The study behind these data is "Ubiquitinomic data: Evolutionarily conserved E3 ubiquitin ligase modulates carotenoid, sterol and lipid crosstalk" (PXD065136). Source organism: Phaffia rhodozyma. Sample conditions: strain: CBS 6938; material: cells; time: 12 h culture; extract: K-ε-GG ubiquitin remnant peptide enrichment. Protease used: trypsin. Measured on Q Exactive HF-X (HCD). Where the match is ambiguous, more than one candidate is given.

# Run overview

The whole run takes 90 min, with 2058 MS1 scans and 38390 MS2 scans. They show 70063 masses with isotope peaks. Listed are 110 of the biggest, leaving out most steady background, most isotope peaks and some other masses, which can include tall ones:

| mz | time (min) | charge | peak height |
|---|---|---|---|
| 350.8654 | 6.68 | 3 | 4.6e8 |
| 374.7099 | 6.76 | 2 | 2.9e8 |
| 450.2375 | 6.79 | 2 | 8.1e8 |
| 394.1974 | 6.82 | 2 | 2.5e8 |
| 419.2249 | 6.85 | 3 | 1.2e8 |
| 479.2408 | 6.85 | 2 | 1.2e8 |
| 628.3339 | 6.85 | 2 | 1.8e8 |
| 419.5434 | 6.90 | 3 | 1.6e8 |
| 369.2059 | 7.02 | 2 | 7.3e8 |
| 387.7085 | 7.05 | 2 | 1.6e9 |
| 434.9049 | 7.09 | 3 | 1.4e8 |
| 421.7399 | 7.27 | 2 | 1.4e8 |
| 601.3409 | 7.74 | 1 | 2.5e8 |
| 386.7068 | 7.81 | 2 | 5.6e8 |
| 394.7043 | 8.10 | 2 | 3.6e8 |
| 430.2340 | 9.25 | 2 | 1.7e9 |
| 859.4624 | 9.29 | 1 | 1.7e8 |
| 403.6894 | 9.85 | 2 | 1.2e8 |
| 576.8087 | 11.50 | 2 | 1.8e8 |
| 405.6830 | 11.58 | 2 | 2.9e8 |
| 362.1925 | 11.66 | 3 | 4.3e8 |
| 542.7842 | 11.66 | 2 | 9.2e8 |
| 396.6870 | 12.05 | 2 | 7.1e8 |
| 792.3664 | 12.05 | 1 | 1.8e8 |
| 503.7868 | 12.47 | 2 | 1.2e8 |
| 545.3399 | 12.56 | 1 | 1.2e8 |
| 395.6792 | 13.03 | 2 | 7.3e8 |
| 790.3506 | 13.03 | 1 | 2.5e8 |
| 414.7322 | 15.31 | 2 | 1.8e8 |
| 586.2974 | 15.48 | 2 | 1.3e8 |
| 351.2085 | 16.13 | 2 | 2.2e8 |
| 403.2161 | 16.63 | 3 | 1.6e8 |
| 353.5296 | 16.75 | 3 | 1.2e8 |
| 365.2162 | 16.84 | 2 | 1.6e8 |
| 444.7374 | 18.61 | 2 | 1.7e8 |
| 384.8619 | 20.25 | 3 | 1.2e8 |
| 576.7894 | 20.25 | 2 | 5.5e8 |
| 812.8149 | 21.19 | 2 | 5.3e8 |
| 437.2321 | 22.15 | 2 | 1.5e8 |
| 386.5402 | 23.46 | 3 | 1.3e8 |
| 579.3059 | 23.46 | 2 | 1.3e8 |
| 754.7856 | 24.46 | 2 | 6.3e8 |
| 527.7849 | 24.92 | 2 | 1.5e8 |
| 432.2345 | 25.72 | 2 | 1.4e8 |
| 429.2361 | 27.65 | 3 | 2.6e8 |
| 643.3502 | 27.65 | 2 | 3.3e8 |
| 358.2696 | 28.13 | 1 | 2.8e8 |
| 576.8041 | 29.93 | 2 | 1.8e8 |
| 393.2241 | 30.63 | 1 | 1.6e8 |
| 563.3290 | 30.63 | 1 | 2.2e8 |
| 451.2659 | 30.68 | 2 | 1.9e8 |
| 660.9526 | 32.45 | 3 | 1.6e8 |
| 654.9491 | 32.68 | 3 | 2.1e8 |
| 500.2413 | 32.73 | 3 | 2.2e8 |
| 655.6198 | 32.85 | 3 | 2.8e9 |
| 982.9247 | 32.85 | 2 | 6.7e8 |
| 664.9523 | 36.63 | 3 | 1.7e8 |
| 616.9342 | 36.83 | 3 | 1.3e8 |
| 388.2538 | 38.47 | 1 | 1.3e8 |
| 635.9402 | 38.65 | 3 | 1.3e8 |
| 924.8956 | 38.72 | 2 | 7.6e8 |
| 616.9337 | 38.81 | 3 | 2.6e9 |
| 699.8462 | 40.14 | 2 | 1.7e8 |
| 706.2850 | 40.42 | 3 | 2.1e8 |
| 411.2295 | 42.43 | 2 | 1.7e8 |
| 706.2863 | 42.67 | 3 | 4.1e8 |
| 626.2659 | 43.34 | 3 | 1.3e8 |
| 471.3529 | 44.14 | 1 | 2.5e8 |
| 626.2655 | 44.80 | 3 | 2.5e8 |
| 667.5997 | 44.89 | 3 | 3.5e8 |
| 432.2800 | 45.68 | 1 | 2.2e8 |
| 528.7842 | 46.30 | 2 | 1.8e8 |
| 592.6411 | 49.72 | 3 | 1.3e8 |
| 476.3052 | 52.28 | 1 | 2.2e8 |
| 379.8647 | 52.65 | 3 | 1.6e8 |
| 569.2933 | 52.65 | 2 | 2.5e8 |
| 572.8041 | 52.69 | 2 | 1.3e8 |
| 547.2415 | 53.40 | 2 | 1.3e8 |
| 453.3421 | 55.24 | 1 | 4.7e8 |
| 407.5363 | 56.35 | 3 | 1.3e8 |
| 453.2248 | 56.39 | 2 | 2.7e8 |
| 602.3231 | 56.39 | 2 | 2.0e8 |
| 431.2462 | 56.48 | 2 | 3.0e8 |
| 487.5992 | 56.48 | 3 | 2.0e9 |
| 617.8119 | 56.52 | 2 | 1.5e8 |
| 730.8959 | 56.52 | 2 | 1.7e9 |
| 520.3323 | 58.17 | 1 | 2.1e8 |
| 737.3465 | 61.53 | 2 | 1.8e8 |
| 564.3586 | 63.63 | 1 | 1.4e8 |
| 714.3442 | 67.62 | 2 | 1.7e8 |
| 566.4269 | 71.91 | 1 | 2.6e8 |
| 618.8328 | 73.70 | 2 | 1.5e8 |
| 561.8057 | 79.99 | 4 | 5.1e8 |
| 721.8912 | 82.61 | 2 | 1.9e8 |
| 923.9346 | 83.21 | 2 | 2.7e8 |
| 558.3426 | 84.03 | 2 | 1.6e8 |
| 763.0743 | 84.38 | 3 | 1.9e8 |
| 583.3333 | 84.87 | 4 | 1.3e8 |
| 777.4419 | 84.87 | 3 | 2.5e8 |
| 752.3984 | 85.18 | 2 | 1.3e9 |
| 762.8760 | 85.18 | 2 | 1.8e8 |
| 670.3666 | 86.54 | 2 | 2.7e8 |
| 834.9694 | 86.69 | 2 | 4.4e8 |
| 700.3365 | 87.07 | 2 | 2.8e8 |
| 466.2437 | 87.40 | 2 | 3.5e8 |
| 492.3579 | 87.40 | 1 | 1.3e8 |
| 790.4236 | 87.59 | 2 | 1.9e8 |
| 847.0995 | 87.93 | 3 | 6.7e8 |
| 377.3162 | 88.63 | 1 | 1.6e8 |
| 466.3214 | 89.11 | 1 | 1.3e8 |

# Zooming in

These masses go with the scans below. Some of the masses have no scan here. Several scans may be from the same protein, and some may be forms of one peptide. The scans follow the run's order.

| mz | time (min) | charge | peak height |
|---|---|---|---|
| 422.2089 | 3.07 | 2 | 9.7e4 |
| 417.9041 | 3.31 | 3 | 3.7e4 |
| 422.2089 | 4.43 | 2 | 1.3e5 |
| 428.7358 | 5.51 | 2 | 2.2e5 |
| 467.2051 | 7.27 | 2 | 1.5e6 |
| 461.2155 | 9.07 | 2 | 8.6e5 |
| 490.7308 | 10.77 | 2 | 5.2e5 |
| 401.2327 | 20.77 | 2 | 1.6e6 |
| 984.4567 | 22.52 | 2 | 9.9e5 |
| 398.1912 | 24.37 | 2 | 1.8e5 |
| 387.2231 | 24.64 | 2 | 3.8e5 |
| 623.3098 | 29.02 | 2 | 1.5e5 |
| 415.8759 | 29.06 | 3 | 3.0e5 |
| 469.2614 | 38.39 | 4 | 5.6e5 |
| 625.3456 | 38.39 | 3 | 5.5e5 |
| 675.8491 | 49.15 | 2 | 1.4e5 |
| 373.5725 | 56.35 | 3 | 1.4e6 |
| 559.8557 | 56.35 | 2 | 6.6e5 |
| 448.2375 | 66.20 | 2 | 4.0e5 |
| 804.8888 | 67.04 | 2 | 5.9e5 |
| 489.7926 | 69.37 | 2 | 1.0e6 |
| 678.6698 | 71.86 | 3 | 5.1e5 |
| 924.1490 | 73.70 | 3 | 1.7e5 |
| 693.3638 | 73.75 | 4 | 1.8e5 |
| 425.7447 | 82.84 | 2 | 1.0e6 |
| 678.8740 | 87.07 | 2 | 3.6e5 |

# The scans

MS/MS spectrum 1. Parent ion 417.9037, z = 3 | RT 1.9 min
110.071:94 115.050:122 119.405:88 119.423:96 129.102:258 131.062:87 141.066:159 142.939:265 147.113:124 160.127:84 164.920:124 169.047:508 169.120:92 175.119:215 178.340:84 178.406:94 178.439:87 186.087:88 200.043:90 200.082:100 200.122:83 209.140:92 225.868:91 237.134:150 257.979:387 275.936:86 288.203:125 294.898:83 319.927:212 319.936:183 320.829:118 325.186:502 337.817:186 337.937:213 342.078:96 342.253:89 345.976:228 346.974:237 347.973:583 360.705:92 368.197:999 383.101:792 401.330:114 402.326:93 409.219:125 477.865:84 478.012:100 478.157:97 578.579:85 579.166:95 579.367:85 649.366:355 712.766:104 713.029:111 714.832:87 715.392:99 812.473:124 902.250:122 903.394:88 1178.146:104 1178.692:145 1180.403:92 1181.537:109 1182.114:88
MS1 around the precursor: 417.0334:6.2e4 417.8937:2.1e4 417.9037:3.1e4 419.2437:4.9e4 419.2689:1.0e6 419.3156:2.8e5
Explained peaks: nothing assigned
Sequences that fit: not identified

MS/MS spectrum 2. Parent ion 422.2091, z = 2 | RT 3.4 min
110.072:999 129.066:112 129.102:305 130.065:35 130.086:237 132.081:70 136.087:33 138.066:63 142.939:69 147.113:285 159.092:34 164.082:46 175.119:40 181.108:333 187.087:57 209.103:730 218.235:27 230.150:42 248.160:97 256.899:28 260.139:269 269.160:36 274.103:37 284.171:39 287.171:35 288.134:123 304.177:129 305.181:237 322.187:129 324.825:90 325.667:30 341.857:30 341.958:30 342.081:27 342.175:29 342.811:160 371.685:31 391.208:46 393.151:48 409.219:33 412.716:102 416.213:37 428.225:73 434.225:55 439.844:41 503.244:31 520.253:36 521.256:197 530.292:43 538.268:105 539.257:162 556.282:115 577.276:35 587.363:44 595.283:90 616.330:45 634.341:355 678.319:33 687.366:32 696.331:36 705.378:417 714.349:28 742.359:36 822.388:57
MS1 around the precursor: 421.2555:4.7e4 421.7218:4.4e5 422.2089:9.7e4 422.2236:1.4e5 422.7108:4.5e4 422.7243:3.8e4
Explained peaks: imm H at 110.072, y1-H2O at 129.102, y1 at 147.113, a2 at 260.139, y1-NH3 at 130.086, y5-NH3 at 539.257, b2 at 288.134, y5 at 556.282, y5-H2O at 538.268, y4 at 428.225, y2 at 284.171, y6 at 742.359, imm W at 159.092, y6²⁺ at 371.685
Sequences that fit:
#1 TWQGSHK: high
Source protein: Uncharacterized protein (A0A0F7STQ8, Phaffia rhodozyma)
Probable second peptide in the scan: HAISEGTK (2+, m/z 421.72): b2 at 209.103, y2 at 248.160, y3 at 305.181, b3 at 322.187, b4 at 409.219, y4 at 434.225, y5 at 521.256, b6 at 595.283, y6 at 634.341, b7 at 696.331, y7 at 705.378

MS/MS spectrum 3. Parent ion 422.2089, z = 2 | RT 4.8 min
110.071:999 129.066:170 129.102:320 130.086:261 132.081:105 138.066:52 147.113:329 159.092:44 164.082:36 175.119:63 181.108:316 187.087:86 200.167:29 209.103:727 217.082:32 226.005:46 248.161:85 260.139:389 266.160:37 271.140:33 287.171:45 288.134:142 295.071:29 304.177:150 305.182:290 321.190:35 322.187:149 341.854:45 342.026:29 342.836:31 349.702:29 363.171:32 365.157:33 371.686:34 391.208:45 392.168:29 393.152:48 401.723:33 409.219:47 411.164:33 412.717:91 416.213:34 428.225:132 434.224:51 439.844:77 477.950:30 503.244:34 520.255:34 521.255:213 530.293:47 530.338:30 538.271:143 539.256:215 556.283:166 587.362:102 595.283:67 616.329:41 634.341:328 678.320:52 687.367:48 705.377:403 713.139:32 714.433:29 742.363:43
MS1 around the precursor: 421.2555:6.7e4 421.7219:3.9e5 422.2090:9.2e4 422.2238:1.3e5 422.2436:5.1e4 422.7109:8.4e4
The same precursor as scan 2. Recurring here: scan 2's b2, y1, y4, y5, y6 and y6²⁺.
Explained peaks: imm H at 110.071, a2 at 260.139, y1 at 147.113, y1-H2O at 129.102, y1-NH3 at 130.086, y5-NH3 at 539.256, y5 at 556.283, y5-H2O at 538.271, b2 at 288.134, y4 at 428.225, imm W at 159.092, y6 at 742.363, y2-H2O at 266.160, y6²⁺ at 371.686, y6-NH3²⁺ at 363.171
Sequences that fit:
#1 TWQGSHK: very high
Source protein: Uncharacterized protein (A0A0F7STQ8, Phaffia rhodozyma)
Probable second peptide in the scan: HAISEGTK (2+, m/z 421.72): b2 at 209.103, y2 at 248.161, y3 at 305.182, b3 at 322.187, b4 at 409.219, y4 at 434.224, y5 at 521.255, b6 at 595.283, y6 at 634.341, y7 at 705.377

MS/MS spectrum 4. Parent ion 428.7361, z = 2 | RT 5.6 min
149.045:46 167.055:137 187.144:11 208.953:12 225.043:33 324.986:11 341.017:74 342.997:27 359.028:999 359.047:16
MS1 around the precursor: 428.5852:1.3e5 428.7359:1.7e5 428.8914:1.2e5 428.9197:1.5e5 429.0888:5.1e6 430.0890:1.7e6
Explained peaks: a2 at 187.144
Sequences that fit:
#1 TLTHTQR: low
Source protein: Uncharacterized protein (A0A0F7STQ8, Phaffia rhodozyma), if the peptide is right

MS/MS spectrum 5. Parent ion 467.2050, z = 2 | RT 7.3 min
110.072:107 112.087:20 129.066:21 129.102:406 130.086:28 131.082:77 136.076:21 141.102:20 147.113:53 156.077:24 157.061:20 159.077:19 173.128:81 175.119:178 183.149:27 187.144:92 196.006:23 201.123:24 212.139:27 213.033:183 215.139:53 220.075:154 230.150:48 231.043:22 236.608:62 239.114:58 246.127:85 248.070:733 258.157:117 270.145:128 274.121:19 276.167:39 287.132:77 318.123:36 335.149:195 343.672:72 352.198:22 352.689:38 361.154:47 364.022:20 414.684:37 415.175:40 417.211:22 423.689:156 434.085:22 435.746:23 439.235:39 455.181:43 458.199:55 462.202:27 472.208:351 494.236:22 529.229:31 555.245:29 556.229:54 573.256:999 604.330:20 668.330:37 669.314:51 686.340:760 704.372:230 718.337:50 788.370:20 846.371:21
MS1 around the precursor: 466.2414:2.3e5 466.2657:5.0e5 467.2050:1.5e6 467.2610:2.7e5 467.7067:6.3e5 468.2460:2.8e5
Explained peaks: y4 at 573.256, y5 at 686.340, b2 at 248.070, y3 at 472.208, y2 at 335.149, y1 at 175.119, y6²⁺ at 423.689, a2 at 220.075, imm H at 110.072, int(IT-CO) at 187.144, int(C[Carbamidomethyl]I-CO) at 246.127, y4²⁺ at 287.132, y5²⁺ at 343.672, int(TH) at 239.114, prec-H2O²⁺ at 458.199, y4-NH3 at 556.229, int(IT) at 215.139, y5-NH3 at 669.314, b3 at 361.154, y3-NH3 at 455.181, y6-NH3²⁺ at 415.175, y5-H2O at 668.330, y6-H2O²⁺ at 414.684, y2-NH3 at 318.123, y4-H2O at 555.245, b4 at 462.202, int(ITH) at 352.198, y6 at 846.371, imm R-NH3 at 112.087, int(C[Carbamidomethyl]I) at 274.121
Sequences that fit:
#1 SC[Carbamidomethyl]ITHC[Carbamidomethyl]R: very high
Source protein: tRNA-dihydrouridine(16/17) synthase [NAD(P)(+)] (A0A0F7SJS1, Phaffia rhodozyma)

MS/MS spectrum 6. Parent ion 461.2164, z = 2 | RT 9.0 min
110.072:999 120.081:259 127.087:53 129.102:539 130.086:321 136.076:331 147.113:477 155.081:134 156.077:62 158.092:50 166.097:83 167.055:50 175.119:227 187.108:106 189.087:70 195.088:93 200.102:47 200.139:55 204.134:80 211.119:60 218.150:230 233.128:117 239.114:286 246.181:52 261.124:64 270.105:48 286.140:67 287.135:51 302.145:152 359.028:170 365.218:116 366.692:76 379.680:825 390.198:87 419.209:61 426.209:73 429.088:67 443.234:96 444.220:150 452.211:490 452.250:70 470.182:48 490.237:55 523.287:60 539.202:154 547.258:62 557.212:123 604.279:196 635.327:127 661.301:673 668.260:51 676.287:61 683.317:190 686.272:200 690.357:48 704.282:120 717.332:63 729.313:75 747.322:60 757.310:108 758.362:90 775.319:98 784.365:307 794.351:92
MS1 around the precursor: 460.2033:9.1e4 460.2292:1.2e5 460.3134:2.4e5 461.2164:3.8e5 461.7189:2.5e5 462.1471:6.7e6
Explained peaks: imm H at 110.072, y1-H2O at 129.102, prec-H2O²⁺ at 452.211, y1 at 147.113, y1-NH3 at 130.086, y7 at 784.365, b2 at 239.114, imm F at 120.081, y2 at 218.150, b6-H2O at 686.272, y6 at 683.317, b5-H2O at 539.202, b5 at 557.212, b6 at 704.282, y3 at 365.218, b7-H2O at 757.310, b7 at 775.319, y4 at 452.250, a6 at 676.287, y5 at 523.287, a2 at 211.119, a7 at 747.322, y2-H2O at 200.139, b4 at 470.182, b5-H2O²⁺ at 270.105
Sequences that fit:
#1 HTC[Carbamidomethyl]ASFAK: very high
Source protein: Uncharacterized protein (A0A0F7STQ8, Phaffia rhodozyma)

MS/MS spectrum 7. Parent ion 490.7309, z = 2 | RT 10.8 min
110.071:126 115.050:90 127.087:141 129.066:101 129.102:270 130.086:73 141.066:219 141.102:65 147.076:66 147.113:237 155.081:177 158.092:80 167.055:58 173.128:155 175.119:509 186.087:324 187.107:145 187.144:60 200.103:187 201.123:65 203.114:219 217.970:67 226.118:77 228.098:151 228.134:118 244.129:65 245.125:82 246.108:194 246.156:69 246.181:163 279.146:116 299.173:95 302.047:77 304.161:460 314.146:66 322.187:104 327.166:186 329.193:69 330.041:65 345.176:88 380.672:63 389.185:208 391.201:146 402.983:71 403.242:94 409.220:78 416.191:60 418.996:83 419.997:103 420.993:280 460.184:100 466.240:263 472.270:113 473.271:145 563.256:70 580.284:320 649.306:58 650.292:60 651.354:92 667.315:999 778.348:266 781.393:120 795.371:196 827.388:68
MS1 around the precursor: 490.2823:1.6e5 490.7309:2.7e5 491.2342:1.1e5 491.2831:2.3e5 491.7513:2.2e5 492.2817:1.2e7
Explained peaks: y6 at 667.315, y1 at 175.119, b3 at 186.087, y5 at 580.284, y7-NH3 at 778.348, y4 at 466.240, y7-H2O²⁺ at 389.185, y7 at 795.371, y2 at 322.187, b2 at 115.050, a3 at 158.092, y3 at 409.220, y5-NH3 at 563.256, b4 at 314.146, y6-NH3 at 650.292, y6-H2O at 649.306
Sequences that fit:
#1 GGAQSNGSFR: very high
Source protein: Uncharacterized protein (A0A0F7SPW2, Phaffia rhodozyma)

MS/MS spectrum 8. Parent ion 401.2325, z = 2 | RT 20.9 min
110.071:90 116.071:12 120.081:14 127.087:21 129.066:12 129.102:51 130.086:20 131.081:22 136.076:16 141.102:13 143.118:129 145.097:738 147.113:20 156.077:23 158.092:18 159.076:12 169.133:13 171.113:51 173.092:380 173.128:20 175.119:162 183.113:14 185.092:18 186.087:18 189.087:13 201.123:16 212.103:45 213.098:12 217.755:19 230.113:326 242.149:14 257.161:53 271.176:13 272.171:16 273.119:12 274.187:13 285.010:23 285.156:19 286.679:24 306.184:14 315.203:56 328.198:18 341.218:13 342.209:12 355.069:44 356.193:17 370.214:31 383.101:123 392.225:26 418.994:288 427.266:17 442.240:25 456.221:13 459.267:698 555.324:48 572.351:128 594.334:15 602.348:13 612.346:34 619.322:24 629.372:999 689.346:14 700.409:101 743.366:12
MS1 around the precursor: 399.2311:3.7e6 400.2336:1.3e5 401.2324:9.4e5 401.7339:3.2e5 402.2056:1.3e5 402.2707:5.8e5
Explained peaks: y7 at 629.372, a2 at 145.097, y5 at 459.267, b2 at 173.092, b3 at 230.113, y1 at 175.119, int(GL-CO) at 143.118, y6 at 572.351, y8 at 700.409, y2-NH3 at 257.161, int(GL) at 171.113, y6-NH3 at 555.324, b3-H2O at 212.103, y7-NH3 at 612.346, prec-H2O²⁺ at 392.225, y5-NH3 at 442.240, y6²⁺ at 286.679, int(GLGG) at 285.156, y3-NH3 at 328.198, int(GGA) at 186.087, y1-NH3 at 158.092, int(AGL) at 242.149, y2 at 274.187, int(AG) at 129.066
Sequences that fit:
#1 TAGLGGAVR: very high
Source protein: Uncharacterized protein (A0A0F7STQ8, Phaffia rhodozyma)

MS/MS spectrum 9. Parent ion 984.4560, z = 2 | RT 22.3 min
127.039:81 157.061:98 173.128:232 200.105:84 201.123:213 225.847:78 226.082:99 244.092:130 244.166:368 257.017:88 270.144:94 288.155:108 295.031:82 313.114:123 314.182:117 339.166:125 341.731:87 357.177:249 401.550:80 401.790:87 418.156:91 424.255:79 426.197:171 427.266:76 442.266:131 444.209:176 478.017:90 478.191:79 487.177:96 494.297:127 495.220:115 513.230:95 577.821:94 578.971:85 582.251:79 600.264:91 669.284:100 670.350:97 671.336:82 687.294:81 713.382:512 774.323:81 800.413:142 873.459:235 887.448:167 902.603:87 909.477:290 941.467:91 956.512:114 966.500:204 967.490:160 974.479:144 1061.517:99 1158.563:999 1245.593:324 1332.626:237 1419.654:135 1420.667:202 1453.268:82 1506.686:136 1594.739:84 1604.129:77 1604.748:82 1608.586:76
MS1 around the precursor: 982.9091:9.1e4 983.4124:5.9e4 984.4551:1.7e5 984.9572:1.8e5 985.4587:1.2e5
Explained peaks: y12 at 1158.563, y7 at 713.382, y2 at 244.166, y13 at 1245.593, b4-H2O at 357.177, y14 at 1332.626, a2 at 173.128, b2 at 201.123, y15+i at 1420.667, b5-H2O at 444.209, y9 at 887.448, y10 at 974.479, y8 at 800.413, y16 at 1506.686, y15 at 1419.654, y4 at 442.266, b3 at 288.155, y11 at 1061.517, b3-H2O at 270.144, y4-H2O at 424.255
Sequences that fit:
#1 SLSSSSSSSPSSSSPSSPTPK: very high
Source protein: Ribosomal protein S36, mitochondrial (A0A0F7SNZ4, Phaffia rhodozyma)

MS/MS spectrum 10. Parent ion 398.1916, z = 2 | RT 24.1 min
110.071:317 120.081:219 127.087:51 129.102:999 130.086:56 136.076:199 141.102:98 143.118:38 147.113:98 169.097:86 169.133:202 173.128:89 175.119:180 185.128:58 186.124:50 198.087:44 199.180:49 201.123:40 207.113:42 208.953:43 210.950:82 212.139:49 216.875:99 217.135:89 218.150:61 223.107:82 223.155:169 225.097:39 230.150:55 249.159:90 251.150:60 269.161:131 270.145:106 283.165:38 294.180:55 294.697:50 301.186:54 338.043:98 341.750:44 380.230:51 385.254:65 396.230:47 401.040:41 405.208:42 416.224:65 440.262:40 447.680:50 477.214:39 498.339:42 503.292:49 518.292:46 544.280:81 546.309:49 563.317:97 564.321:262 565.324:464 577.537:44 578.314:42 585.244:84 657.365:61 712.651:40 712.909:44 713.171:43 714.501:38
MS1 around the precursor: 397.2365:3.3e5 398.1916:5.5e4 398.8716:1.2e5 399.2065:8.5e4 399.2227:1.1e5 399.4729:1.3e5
Explained peaks: nothing assigned
Sequences that fit: none found

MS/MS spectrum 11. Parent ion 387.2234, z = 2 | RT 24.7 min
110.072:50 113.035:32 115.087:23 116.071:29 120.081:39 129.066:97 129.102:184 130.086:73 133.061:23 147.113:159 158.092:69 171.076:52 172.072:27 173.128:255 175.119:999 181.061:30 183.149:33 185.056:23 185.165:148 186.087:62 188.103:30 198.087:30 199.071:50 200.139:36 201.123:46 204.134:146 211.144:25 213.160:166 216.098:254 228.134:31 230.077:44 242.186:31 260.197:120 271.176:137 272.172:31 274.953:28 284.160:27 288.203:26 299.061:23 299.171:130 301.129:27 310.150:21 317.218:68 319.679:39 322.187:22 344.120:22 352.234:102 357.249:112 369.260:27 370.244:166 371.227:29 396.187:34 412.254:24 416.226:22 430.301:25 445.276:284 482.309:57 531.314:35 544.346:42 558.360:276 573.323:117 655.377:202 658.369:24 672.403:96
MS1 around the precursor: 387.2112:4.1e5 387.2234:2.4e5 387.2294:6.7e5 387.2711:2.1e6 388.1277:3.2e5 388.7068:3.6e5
Explained peaks: a2 at 173.128, y1-H2O at 129.102, y1 at 147.113, y2 at 260.197, y5 at 573.323, y3 at 357.249, y1-NH3 at 130.086, b2 at 201.123, y2-H2O at 242.186, b3-H2O at 284.160
Sequences that fit:
#1 TVTDPIK: very high
Source protein: Uncharacterized protein (A0A0F7STQ8, Phaffia rhodozyma)

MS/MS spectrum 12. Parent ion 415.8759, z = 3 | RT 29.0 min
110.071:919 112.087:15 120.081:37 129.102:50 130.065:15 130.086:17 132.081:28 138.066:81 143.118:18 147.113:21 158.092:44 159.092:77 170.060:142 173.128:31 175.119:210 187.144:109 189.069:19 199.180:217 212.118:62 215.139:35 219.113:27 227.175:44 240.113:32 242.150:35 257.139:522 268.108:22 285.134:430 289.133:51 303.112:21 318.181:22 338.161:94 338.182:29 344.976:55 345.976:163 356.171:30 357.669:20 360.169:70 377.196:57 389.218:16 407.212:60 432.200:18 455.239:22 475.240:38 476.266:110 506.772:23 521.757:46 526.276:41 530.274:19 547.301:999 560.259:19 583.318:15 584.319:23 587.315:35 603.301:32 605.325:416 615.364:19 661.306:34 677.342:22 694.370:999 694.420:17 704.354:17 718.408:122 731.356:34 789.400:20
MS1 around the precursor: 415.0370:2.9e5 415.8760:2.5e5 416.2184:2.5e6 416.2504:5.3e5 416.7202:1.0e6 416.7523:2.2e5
Explained peaks: imm H at 110.071, y1 at 175.119, imm W at 159.092, y8-NH3²⁺ at 521.757, y1-NH3 at 158.092, y3 at 475.240, y5 at 731.356, y4 at 603.301, y2 at 338.182, y5-NH3²⁺ at 357.669, y8²⁺ at 530.274, imm R-NH3 at 112.087
Sequences that fit:
#1 WQTVQQHYR: very high
Source protein: Polysaccharide lyase 14 domain-containing protein (A0A0F7SL94, Phaffia rhodozyma)
Probable second peptide in the scan: HFAVAMR (2+, m/z 416.22): b2 at 285.134, b3 at 356.171, y3 at 377.196, b4 at 455.239, y4 at 476.266, b5 at 526.276, y5 at 547.301, y6 at 694.370

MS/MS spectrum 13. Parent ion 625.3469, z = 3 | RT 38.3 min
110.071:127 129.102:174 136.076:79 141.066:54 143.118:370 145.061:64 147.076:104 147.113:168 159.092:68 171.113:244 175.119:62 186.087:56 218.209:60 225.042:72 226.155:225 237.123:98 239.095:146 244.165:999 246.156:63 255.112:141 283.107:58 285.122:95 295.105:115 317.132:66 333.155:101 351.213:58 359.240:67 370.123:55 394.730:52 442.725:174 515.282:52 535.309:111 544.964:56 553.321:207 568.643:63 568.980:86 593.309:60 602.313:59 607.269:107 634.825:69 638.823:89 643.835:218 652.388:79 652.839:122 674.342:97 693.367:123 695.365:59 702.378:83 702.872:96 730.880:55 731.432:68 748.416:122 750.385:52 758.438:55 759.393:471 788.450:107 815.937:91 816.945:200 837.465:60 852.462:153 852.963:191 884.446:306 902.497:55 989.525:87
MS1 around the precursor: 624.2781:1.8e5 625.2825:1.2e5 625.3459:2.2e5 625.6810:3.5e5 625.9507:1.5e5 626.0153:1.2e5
Explained peaks: y2 at 244.165, b16²⁺ at 759.393, a2 at 143.118, b2 at 171.113, y2-H2O at 226.155, b14-H2O²⁺ at 643.835, y16²⁺ at 816.945, y17²⁺+i at 852.963, y1-H2O at 129.102, y1 at 147.113, y17²⁺ at 852.462, imm H at 110.071, b15-H2O²⁺ at 693.367, y15²⁺ at 748.416, b14²⁺ at 652.839, b5 at 535.309, b8 at 788.450, b17²⁺ at 815.937, y10 at 989.525, y17³⁺+i at 568.980, b15²⁺ at 702.378, b7 at 731.432, int(SG) at 145.061, y17³⁺ at 568.643, b13-H2O²⁺ at 593.309, b13²⁺ at 602.313, y16³⁺ at 544.964, y7 at 758.438, y9 at 902.497, b11²⁺ at 515.282, b8²⁺ at 394.730, b16-H2O²⁺ at 750.385
Sequences that fit:
#1 GLAHRPVGPSGSSTVNIPK: very high
Source protein: Uncharacterized protein (A0A0F7SPW2, Phaffia rhodozyma)

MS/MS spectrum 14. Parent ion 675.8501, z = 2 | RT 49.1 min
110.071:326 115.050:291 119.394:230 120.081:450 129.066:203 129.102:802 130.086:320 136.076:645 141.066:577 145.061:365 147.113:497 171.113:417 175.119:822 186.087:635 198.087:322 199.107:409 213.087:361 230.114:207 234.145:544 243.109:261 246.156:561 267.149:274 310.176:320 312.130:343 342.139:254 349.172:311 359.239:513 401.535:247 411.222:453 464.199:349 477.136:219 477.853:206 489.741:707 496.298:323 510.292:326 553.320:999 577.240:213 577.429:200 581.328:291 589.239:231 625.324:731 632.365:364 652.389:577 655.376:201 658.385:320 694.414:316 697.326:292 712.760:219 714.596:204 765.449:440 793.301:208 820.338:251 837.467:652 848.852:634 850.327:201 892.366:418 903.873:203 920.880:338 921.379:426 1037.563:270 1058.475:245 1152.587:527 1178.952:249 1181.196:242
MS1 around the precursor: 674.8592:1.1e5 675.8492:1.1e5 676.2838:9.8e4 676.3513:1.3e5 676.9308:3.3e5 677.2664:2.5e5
Explained peaks: y1-H2O at 129.102, y12²⁺ at 625.324, imm Y at 136.076, y11 at 1152.587, y1 at 147.113, y3 at 411.222, y7 at 765.449, a2 at 171.113, b2 at 199.107, y4 at 510.292, y2 at 310.176, y1-NH3 at 130.086, y6 at 694.414, y5 at 581.328, y10 at 1037.563
Sequences that fit:
#1 TPDGSQALAVTYK: very high
Source protein: Polysaccharide lyase 14 domain-containing protein (A0A0F7SL94, Phaffia rhodozyma)

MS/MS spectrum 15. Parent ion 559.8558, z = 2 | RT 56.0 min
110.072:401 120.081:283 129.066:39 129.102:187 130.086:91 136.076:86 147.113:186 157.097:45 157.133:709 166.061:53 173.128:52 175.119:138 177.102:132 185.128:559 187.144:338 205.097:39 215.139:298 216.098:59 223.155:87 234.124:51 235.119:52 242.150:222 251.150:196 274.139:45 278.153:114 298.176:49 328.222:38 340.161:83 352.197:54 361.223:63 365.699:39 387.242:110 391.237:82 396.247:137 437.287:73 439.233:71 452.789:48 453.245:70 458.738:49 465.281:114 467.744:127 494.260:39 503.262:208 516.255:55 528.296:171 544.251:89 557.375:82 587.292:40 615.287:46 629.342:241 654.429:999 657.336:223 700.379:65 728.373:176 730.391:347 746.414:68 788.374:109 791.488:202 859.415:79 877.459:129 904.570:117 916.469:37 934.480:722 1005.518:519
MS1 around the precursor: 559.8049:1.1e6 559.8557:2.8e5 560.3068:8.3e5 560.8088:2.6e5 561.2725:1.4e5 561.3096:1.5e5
Explained peaks: y6 at 654.429, imm H at 110.072, a2 at 187.144, b2 at 215.139, y7 at 791.488, y1 at 175.119, y7²⁺ at 396.247, y8 at 904.570, b4 at 465.281, y5 at 557.375, a4 at 437.287, y8²⁺ at 452.789, b3 at 328.222
Sequences that fit:
#1 TIIHPGVILR: very high
Source protein: Dynactin subunit 5 (A0A0F7SKR5, Phaffia rhodozyma)
Probable second peptide in the scan: IAGFTTHLMK (2+, m/z 559.81): y1 at 147.113, b2 at 185.128, b3 at 242.150, y2 at 278.153, y3 at 391.237, y4 at 528.296, y5 at 629.342, b7 at 728.373, y6 at 730.391, y7 at 877.459, y8 at 934.480, y9 at 1005.518

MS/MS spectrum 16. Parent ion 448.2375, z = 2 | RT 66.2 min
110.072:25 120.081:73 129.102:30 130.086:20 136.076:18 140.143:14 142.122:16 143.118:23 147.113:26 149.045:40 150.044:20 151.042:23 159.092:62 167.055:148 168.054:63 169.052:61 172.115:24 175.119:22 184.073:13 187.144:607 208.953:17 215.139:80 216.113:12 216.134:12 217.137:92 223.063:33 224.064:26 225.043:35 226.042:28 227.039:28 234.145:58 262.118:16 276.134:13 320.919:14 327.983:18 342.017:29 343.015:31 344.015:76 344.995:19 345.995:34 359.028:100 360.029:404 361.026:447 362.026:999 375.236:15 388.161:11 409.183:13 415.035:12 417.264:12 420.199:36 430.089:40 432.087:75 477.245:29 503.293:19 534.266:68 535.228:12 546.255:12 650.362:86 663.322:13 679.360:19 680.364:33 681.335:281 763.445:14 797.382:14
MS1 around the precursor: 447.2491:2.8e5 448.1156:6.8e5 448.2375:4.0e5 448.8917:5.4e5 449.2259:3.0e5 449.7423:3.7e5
Explained peaks: a2 at 187.144, y6 at 681.335, b2 at 215.139, imm F at 120.081, y5 at 534.266, imm W at 159.092, y2 at 234.145, y1-H2O at 129.102, y4 at 477.245, y1 at 147.113, y1-NH3 at 130.086, int(FGG) at 262.118, y6-H2O at 663.322, y2-H2O at 216.134, int(GGWS) at 388.161
Sequences that fit:
#1 TIFGGWSK: very high
Source protein: ER to golgi transport protein/RAD50-interacting protein 1 (A0A0F7SSE0, Phaffia rhodozyma)

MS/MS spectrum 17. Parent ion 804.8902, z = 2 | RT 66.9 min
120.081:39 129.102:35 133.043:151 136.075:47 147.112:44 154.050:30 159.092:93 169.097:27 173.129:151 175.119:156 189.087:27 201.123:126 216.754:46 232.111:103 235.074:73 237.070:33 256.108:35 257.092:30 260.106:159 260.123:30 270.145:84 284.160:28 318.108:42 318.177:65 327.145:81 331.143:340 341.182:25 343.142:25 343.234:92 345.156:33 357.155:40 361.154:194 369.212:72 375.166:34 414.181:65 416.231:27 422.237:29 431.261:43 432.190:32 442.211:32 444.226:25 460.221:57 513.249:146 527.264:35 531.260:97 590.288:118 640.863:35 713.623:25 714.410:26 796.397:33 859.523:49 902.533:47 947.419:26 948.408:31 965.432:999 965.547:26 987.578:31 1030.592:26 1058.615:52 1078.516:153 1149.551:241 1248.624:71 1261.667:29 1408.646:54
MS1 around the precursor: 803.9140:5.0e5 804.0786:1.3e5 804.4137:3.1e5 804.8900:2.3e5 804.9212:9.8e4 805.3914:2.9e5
Explained peaks: y8 at 965.432, int(C[Carbamidomethyl]VA) at 331.143, y10 at 1149.551, b3 at 361.154, int(VC[Carbamidomethyl]) at 260.106, y1 at 175.119, y9 at 1078.516, a2 at 173.129, imm C(cam) at 133.043, b5-H2O at 513.249, b2 at 201.123, y5 at 590.288, int(VC[Carbamidomethyl]-CO) at 232.111, b5 at 531.260, y11 at 1248.624, b4 at 460.221, y12 at 1408.646, imm Y at 136.075, b4-H2O at 442.211, y8-NH3 at 948.408, y8-H2O at 947.419, b3-H2O at 343.142, int(C[Carbamidomethyl]VAI) at 444.226
Sequences that fit:
#1 TVC[Carbamidomethyl]VAIPYDQATDR: very high
Source protein: Diadenosine and diphosphoinositol polyphosphate phosphohydrolase (A0A0F7SRZ0, Phaffia rhodozyma)

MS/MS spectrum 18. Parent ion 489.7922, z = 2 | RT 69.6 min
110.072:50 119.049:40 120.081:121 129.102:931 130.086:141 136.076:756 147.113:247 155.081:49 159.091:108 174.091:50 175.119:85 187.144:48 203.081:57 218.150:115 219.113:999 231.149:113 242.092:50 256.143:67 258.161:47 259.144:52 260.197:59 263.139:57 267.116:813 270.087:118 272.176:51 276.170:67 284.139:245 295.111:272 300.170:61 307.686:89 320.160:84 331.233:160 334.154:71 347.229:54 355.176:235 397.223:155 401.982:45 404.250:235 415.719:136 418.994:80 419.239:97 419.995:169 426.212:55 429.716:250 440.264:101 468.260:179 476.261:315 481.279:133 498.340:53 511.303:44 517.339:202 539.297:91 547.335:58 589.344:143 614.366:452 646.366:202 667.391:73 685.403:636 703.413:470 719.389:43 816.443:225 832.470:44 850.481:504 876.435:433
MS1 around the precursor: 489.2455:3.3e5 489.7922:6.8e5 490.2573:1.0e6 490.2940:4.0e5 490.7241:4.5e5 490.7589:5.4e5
Explained peaks: y1-H2O at 129.102, y6-H2O at 685.403, y7 at 850.481, y6 at 703.413, y1 at 147.113, y4 at 404.250, y5 at 517.339, y1-NH3 at 130.086, prec-NH3²⁺ at 481.279, imm F at 120.081, imm W at 159.091, b2 at 276.170, y2 at 260.197, y3 at 347.229, b2-NH3 at 259.144, b2-H2O at 258.161, b7 at 832.470, b6 at 719.389
Sequences that fit:
#1 KFWLGSLK: very high
Source protein: Ribosomal protein S36, mitochondrial (A0A0F7SNZ4, Phaffia rhodozyma)

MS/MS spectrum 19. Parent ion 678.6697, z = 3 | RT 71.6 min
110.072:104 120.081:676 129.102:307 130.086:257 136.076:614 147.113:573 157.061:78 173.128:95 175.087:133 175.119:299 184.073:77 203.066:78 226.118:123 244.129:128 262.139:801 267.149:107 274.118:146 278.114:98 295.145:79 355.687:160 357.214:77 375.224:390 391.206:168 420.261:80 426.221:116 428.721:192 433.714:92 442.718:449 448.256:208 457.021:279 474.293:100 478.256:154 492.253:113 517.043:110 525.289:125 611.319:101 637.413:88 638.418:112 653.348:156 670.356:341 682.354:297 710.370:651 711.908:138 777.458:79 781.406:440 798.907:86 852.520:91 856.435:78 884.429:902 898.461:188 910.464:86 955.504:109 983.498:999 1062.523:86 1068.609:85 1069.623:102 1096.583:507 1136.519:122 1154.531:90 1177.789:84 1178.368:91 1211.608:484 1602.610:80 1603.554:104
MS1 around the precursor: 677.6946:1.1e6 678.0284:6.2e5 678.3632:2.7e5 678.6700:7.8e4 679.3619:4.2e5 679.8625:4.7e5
Explained peaks: imm F at 120.081, y7 at 710.370, imm Y at 136.076, y8 at 781.406, y1 at 175.119, y8²⁺ at 391.206, y7²⁺ at 355.687, y6 at 653.348, b3-H2O at 274.118, y4 at 525.289, b11-H2O at 1136.519, y3 at 426.221, imm H at 110.072, y13-NH3²⁺ at 611.319, b11 at 1154.531
Sequences that fit:
#1 GSFFYGHALSSVAGGAVNHR: high
Source protein: Uncharacterized protein (A0A0F7STQ8, Phaffia rhodozyma)

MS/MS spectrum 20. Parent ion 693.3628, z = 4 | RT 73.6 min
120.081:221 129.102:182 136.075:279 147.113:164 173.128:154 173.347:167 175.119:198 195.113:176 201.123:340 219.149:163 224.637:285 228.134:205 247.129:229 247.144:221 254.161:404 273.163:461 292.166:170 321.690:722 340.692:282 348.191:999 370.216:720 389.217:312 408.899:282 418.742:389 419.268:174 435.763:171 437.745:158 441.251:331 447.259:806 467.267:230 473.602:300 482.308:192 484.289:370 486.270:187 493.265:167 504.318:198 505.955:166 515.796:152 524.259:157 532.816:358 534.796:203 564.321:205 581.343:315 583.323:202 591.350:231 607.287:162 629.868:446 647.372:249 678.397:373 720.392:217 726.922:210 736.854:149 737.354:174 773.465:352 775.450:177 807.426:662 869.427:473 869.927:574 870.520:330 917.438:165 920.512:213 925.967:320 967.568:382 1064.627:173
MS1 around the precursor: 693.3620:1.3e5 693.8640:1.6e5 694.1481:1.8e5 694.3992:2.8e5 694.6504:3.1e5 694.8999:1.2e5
Explained peaks: y7 at 807.426, b17²⁺+i at 869.927, b17²⁺ at 869.427, b18²⁺ at 925.967, y5 at 591.350, imm F at 120.081, y6 at 720.392, y8 at 920.512, y4 at 504.318, y1-H2O at 129.102, b14²⁺+i at 737.354, y1 at 147.113, b14²⁺ at 736.854
Sequences that fit:
#1 WAGHSSTPKPHSQAPPALLSESPFLK: high
Source protein: Ribosomal protein S36, mitochondrial (A0A0F7SNZ4, Phaffia rhodozyma)

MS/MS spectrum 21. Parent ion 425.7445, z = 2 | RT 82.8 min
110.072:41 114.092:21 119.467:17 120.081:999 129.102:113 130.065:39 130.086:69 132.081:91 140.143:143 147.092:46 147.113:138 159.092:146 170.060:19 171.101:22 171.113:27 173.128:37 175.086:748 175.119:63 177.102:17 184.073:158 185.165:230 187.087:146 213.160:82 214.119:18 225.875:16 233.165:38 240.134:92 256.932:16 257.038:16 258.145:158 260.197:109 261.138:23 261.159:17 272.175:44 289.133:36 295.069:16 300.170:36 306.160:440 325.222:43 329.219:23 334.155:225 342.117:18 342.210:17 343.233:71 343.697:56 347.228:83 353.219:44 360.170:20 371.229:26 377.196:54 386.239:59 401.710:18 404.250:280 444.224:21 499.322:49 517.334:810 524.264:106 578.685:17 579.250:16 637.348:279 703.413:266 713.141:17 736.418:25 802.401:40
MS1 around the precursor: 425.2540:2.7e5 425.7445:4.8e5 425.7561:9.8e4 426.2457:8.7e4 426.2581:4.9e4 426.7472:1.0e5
Compared with scan 18, the neutral mass is about 128.10 Da lighter. Shared peaks include scan 18's y1, y2, y3, y4, y5 and y6.
Explained peaks: imm F at 120.081, y5 at 517.334, a2 at 306.160, y4 at 404.250, y6 at 703.413, b2 at 334.155, int(LGS) at 258.145, imm W at 159.092, y1 at 147.113, y1-H2O at 129.102, y2 at 260.197, int(LGS-H2O) at 240.134, y3 at 347.228, y1-NH3 at 130.086, y4-H2O at 386.239, y6-NH3²⁺ at 343.697, y5-H2O at 499.322, int(WL-CO) at 272.175, int(WL) at 300.170, int(LG) at 171.113, int(LGSL) at 371.229, y3-H2O at 329.219, int(WLGS) at 444.224
Sequences that fit:
#1 FWLGSLK: very high
Source protein: Ribosomal protein S36, mitochondrial (A0A0F7SNZ4, Phaffia rhodozyma)

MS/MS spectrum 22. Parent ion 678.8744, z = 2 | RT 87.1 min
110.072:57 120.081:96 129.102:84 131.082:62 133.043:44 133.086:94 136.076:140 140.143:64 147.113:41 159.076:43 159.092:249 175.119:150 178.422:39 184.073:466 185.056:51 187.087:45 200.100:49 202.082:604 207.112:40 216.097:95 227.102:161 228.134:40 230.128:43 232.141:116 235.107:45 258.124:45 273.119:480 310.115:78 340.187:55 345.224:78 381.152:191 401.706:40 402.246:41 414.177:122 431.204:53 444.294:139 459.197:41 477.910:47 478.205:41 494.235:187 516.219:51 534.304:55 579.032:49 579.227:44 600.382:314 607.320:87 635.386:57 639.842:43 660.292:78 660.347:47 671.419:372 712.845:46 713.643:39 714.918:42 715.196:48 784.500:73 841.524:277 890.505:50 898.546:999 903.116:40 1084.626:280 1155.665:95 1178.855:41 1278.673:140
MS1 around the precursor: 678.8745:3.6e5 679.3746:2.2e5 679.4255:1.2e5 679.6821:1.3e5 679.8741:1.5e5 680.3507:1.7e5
Explained peaks: y10 at 898.546, b2 at 202.082, b3 at 273.119, b2-H2O at 184.073, y7 at 671.419, y6 at 600.382, y11 at 1084.626, y9 at 841.524, imm W at 159.092, y1 at 175.119, y4 at 444.294, y2 at 232.141, y12 at 1155.665, y3 at 345.224, y8 at 784.500, y11-NH3²⁺ at 534.304, a4 at 431.204, b5 at 516.219, b2-NH3 at 185.056, int(AW) at 258.124, int(AW-CO) at 230.128, b4 at 459.197, int(GGL) at 228.134
Sequences that fit:
#1 SNAWGGLAGVVLGR: very high
Source protein: ER to golgi transport protein/RAD50-interacting protein 1 (A0A0F7SSE0, Phaffia rhodozyma)

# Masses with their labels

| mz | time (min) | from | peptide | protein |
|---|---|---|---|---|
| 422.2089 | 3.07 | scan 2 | TWQGSHK | Uncharacterized protein (A0A0F7STQ8) |
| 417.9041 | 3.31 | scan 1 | unlabelled | - |
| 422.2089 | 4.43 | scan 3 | TWQGSHK | Uncharacterized protein (A0A0F7STQ8) |
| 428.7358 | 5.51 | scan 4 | TLTHTQR (uncertain) | Uncharacterized protein (A0A0F7STQ8), if the peptide is right |
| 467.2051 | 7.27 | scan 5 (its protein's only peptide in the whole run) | SC[Carbamidomethyl]ITHC[Carbamidomethyl]R | tRNA-dihydrouridine(16/17) synthase [NAD(P)(+)] (A0A0F7SJS1) (rests on one peptide) |
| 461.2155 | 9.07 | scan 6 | HTC[Carbamidomethyl]ASFAK | Uncharacterized protein (A0A0F7STQ8) |
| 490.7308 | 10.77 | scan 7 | GGAQSNGSFR | Uncharacterized protein (A0A0F7SPW2) |
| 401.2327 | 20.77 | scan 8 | TAGLGGAVR | Uncharacterized protein (A0A0F7STQ8) |
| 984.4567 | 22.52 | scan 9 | SLSSSSSSSPSSSSPSSPTPK | Ribosomal protein S36, mitochondrial (A0A0F7SNZ4) |
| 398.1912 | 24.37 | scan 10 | unlabelled | - |
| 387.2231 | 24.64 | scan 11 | TVTDPIK | Uncharacterized protein (A0A0F7STQ8) |
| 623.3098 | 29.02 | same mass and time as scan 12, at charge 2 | WQTVQQHYR | Polysaccharide lyase 14 domain-containing protein (A0A0F7SL94) |
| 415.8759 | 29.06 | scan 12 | WQTVQQHYR | Polysaccharide lyase 14 domain-containing protein (A0A0F7SL94) |
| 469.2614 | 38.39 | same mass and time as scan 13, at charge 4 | GLAHRPVGPSGSSTVNIPK | Uncharacterized protein (A0A0F7SPW2) |
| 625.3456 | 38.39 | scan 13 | GLAHRPVGPSGSSTVNIPK | Uncharacterized protein (A0A0F7SPW2) |
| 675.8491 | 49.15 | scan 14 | TPDGSQALAVTYK | Polysaccharide lyase 14 domain-containing protein (A0A0F7SL94) |
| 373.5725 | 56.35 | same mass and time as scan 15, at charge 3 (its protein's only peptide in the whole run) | TIIHPGVILR | Dynactin subunit 5 (A0A0F7SKR5) (rests on one peptide) |
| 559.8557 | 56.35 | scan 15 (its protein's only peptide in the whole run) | TIIHPGVILR | Dynactin subunit 5 (A0A0F7SKR5) (rests on one peptide) |
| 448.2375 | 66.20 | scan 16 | TIFGGWSK | ER to golgi transport protein/RAD50-interacting protein 1 (A0A0F7SSE0) |
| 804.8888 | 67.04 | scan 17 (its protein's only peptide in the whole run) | TVC[Carbamidomethyl]VAIPYDQATDR | Diadenosine and diphosphoinositol polyphosphate phosphohydrolase (A0A0F7SRZ0) (rests on one peptide) |
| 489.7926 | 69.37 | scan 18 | KFWLGSLK | Ribosomal protein S36, mitochondrial (A0A0F7SNZ4) |
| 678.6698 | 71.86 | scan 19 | GSFFYGHALSSVAGGAVNHR | Uncharacterized protein (A0A0F7STQ8) |
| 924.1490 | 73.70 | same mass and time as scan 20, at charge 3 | WAGHSSTPKPHSQAPPALLSESPFLK | Ribosomal protein S36, mitochondrial (A0A0F7SNZ4) |
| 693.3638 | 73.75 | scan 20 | WAGHSSTPKPHSQAPPALLSESPFLK | Ribosomal protein S36, mitochondrial (A0A0F7SNZ4) |
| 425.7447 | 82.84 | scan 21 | FWLGSLK | Ribosomal protein S36, mitochondrial (A0A0F7SNZ4) |
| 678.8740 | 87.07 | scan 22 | SNAWGGLAGVVLGR | ER to golgi transport protein/RAD50-interacting protein 1 (A0A0F7SSE0) |

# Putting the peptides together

- Scans 2, 3, 6, 8, 11 and 19: 5 peptides of Uncharacterized protein (A0A0F7STQ8, Phaffia rhodozyma). These scans cover residues 227-234, 341-349, 395-401, 407-413 and 627-646 of its 659 residues. Scan 4 may belong here too.
- Scans 7 and 13: 2 peptides of Uncharacterized protein (A0A0F7SPW2, Phaffia rhodozyma). These scans cover residues 92-101 and 186-204 of its 429 residues.
- Scans 9, 18, 20 and 21: 4 peptides of Ribosomal protein S36, mitochondrial (A0A0F7SNZ4, Phaffia rhodozyma). These scans cover residues 26-72 and 92-99 of its 116 residues.
- Scans 12 and 14: 2 peptides of Polysaccharide lyase 14 domain-containing protein (A0A0F7SL94, Phaffia rhodozyma). These scans cover residues 76-88 and 217-225 of its 297 residues.
- Scans 16 and 22: 2 peptides of ER to golgi transport protein/RAD50-interacting protein 1 (A0A0F7SSE0, Phaffia rhodozyma). These scans cover residues 390-403 and 720-727 of its 847 residues.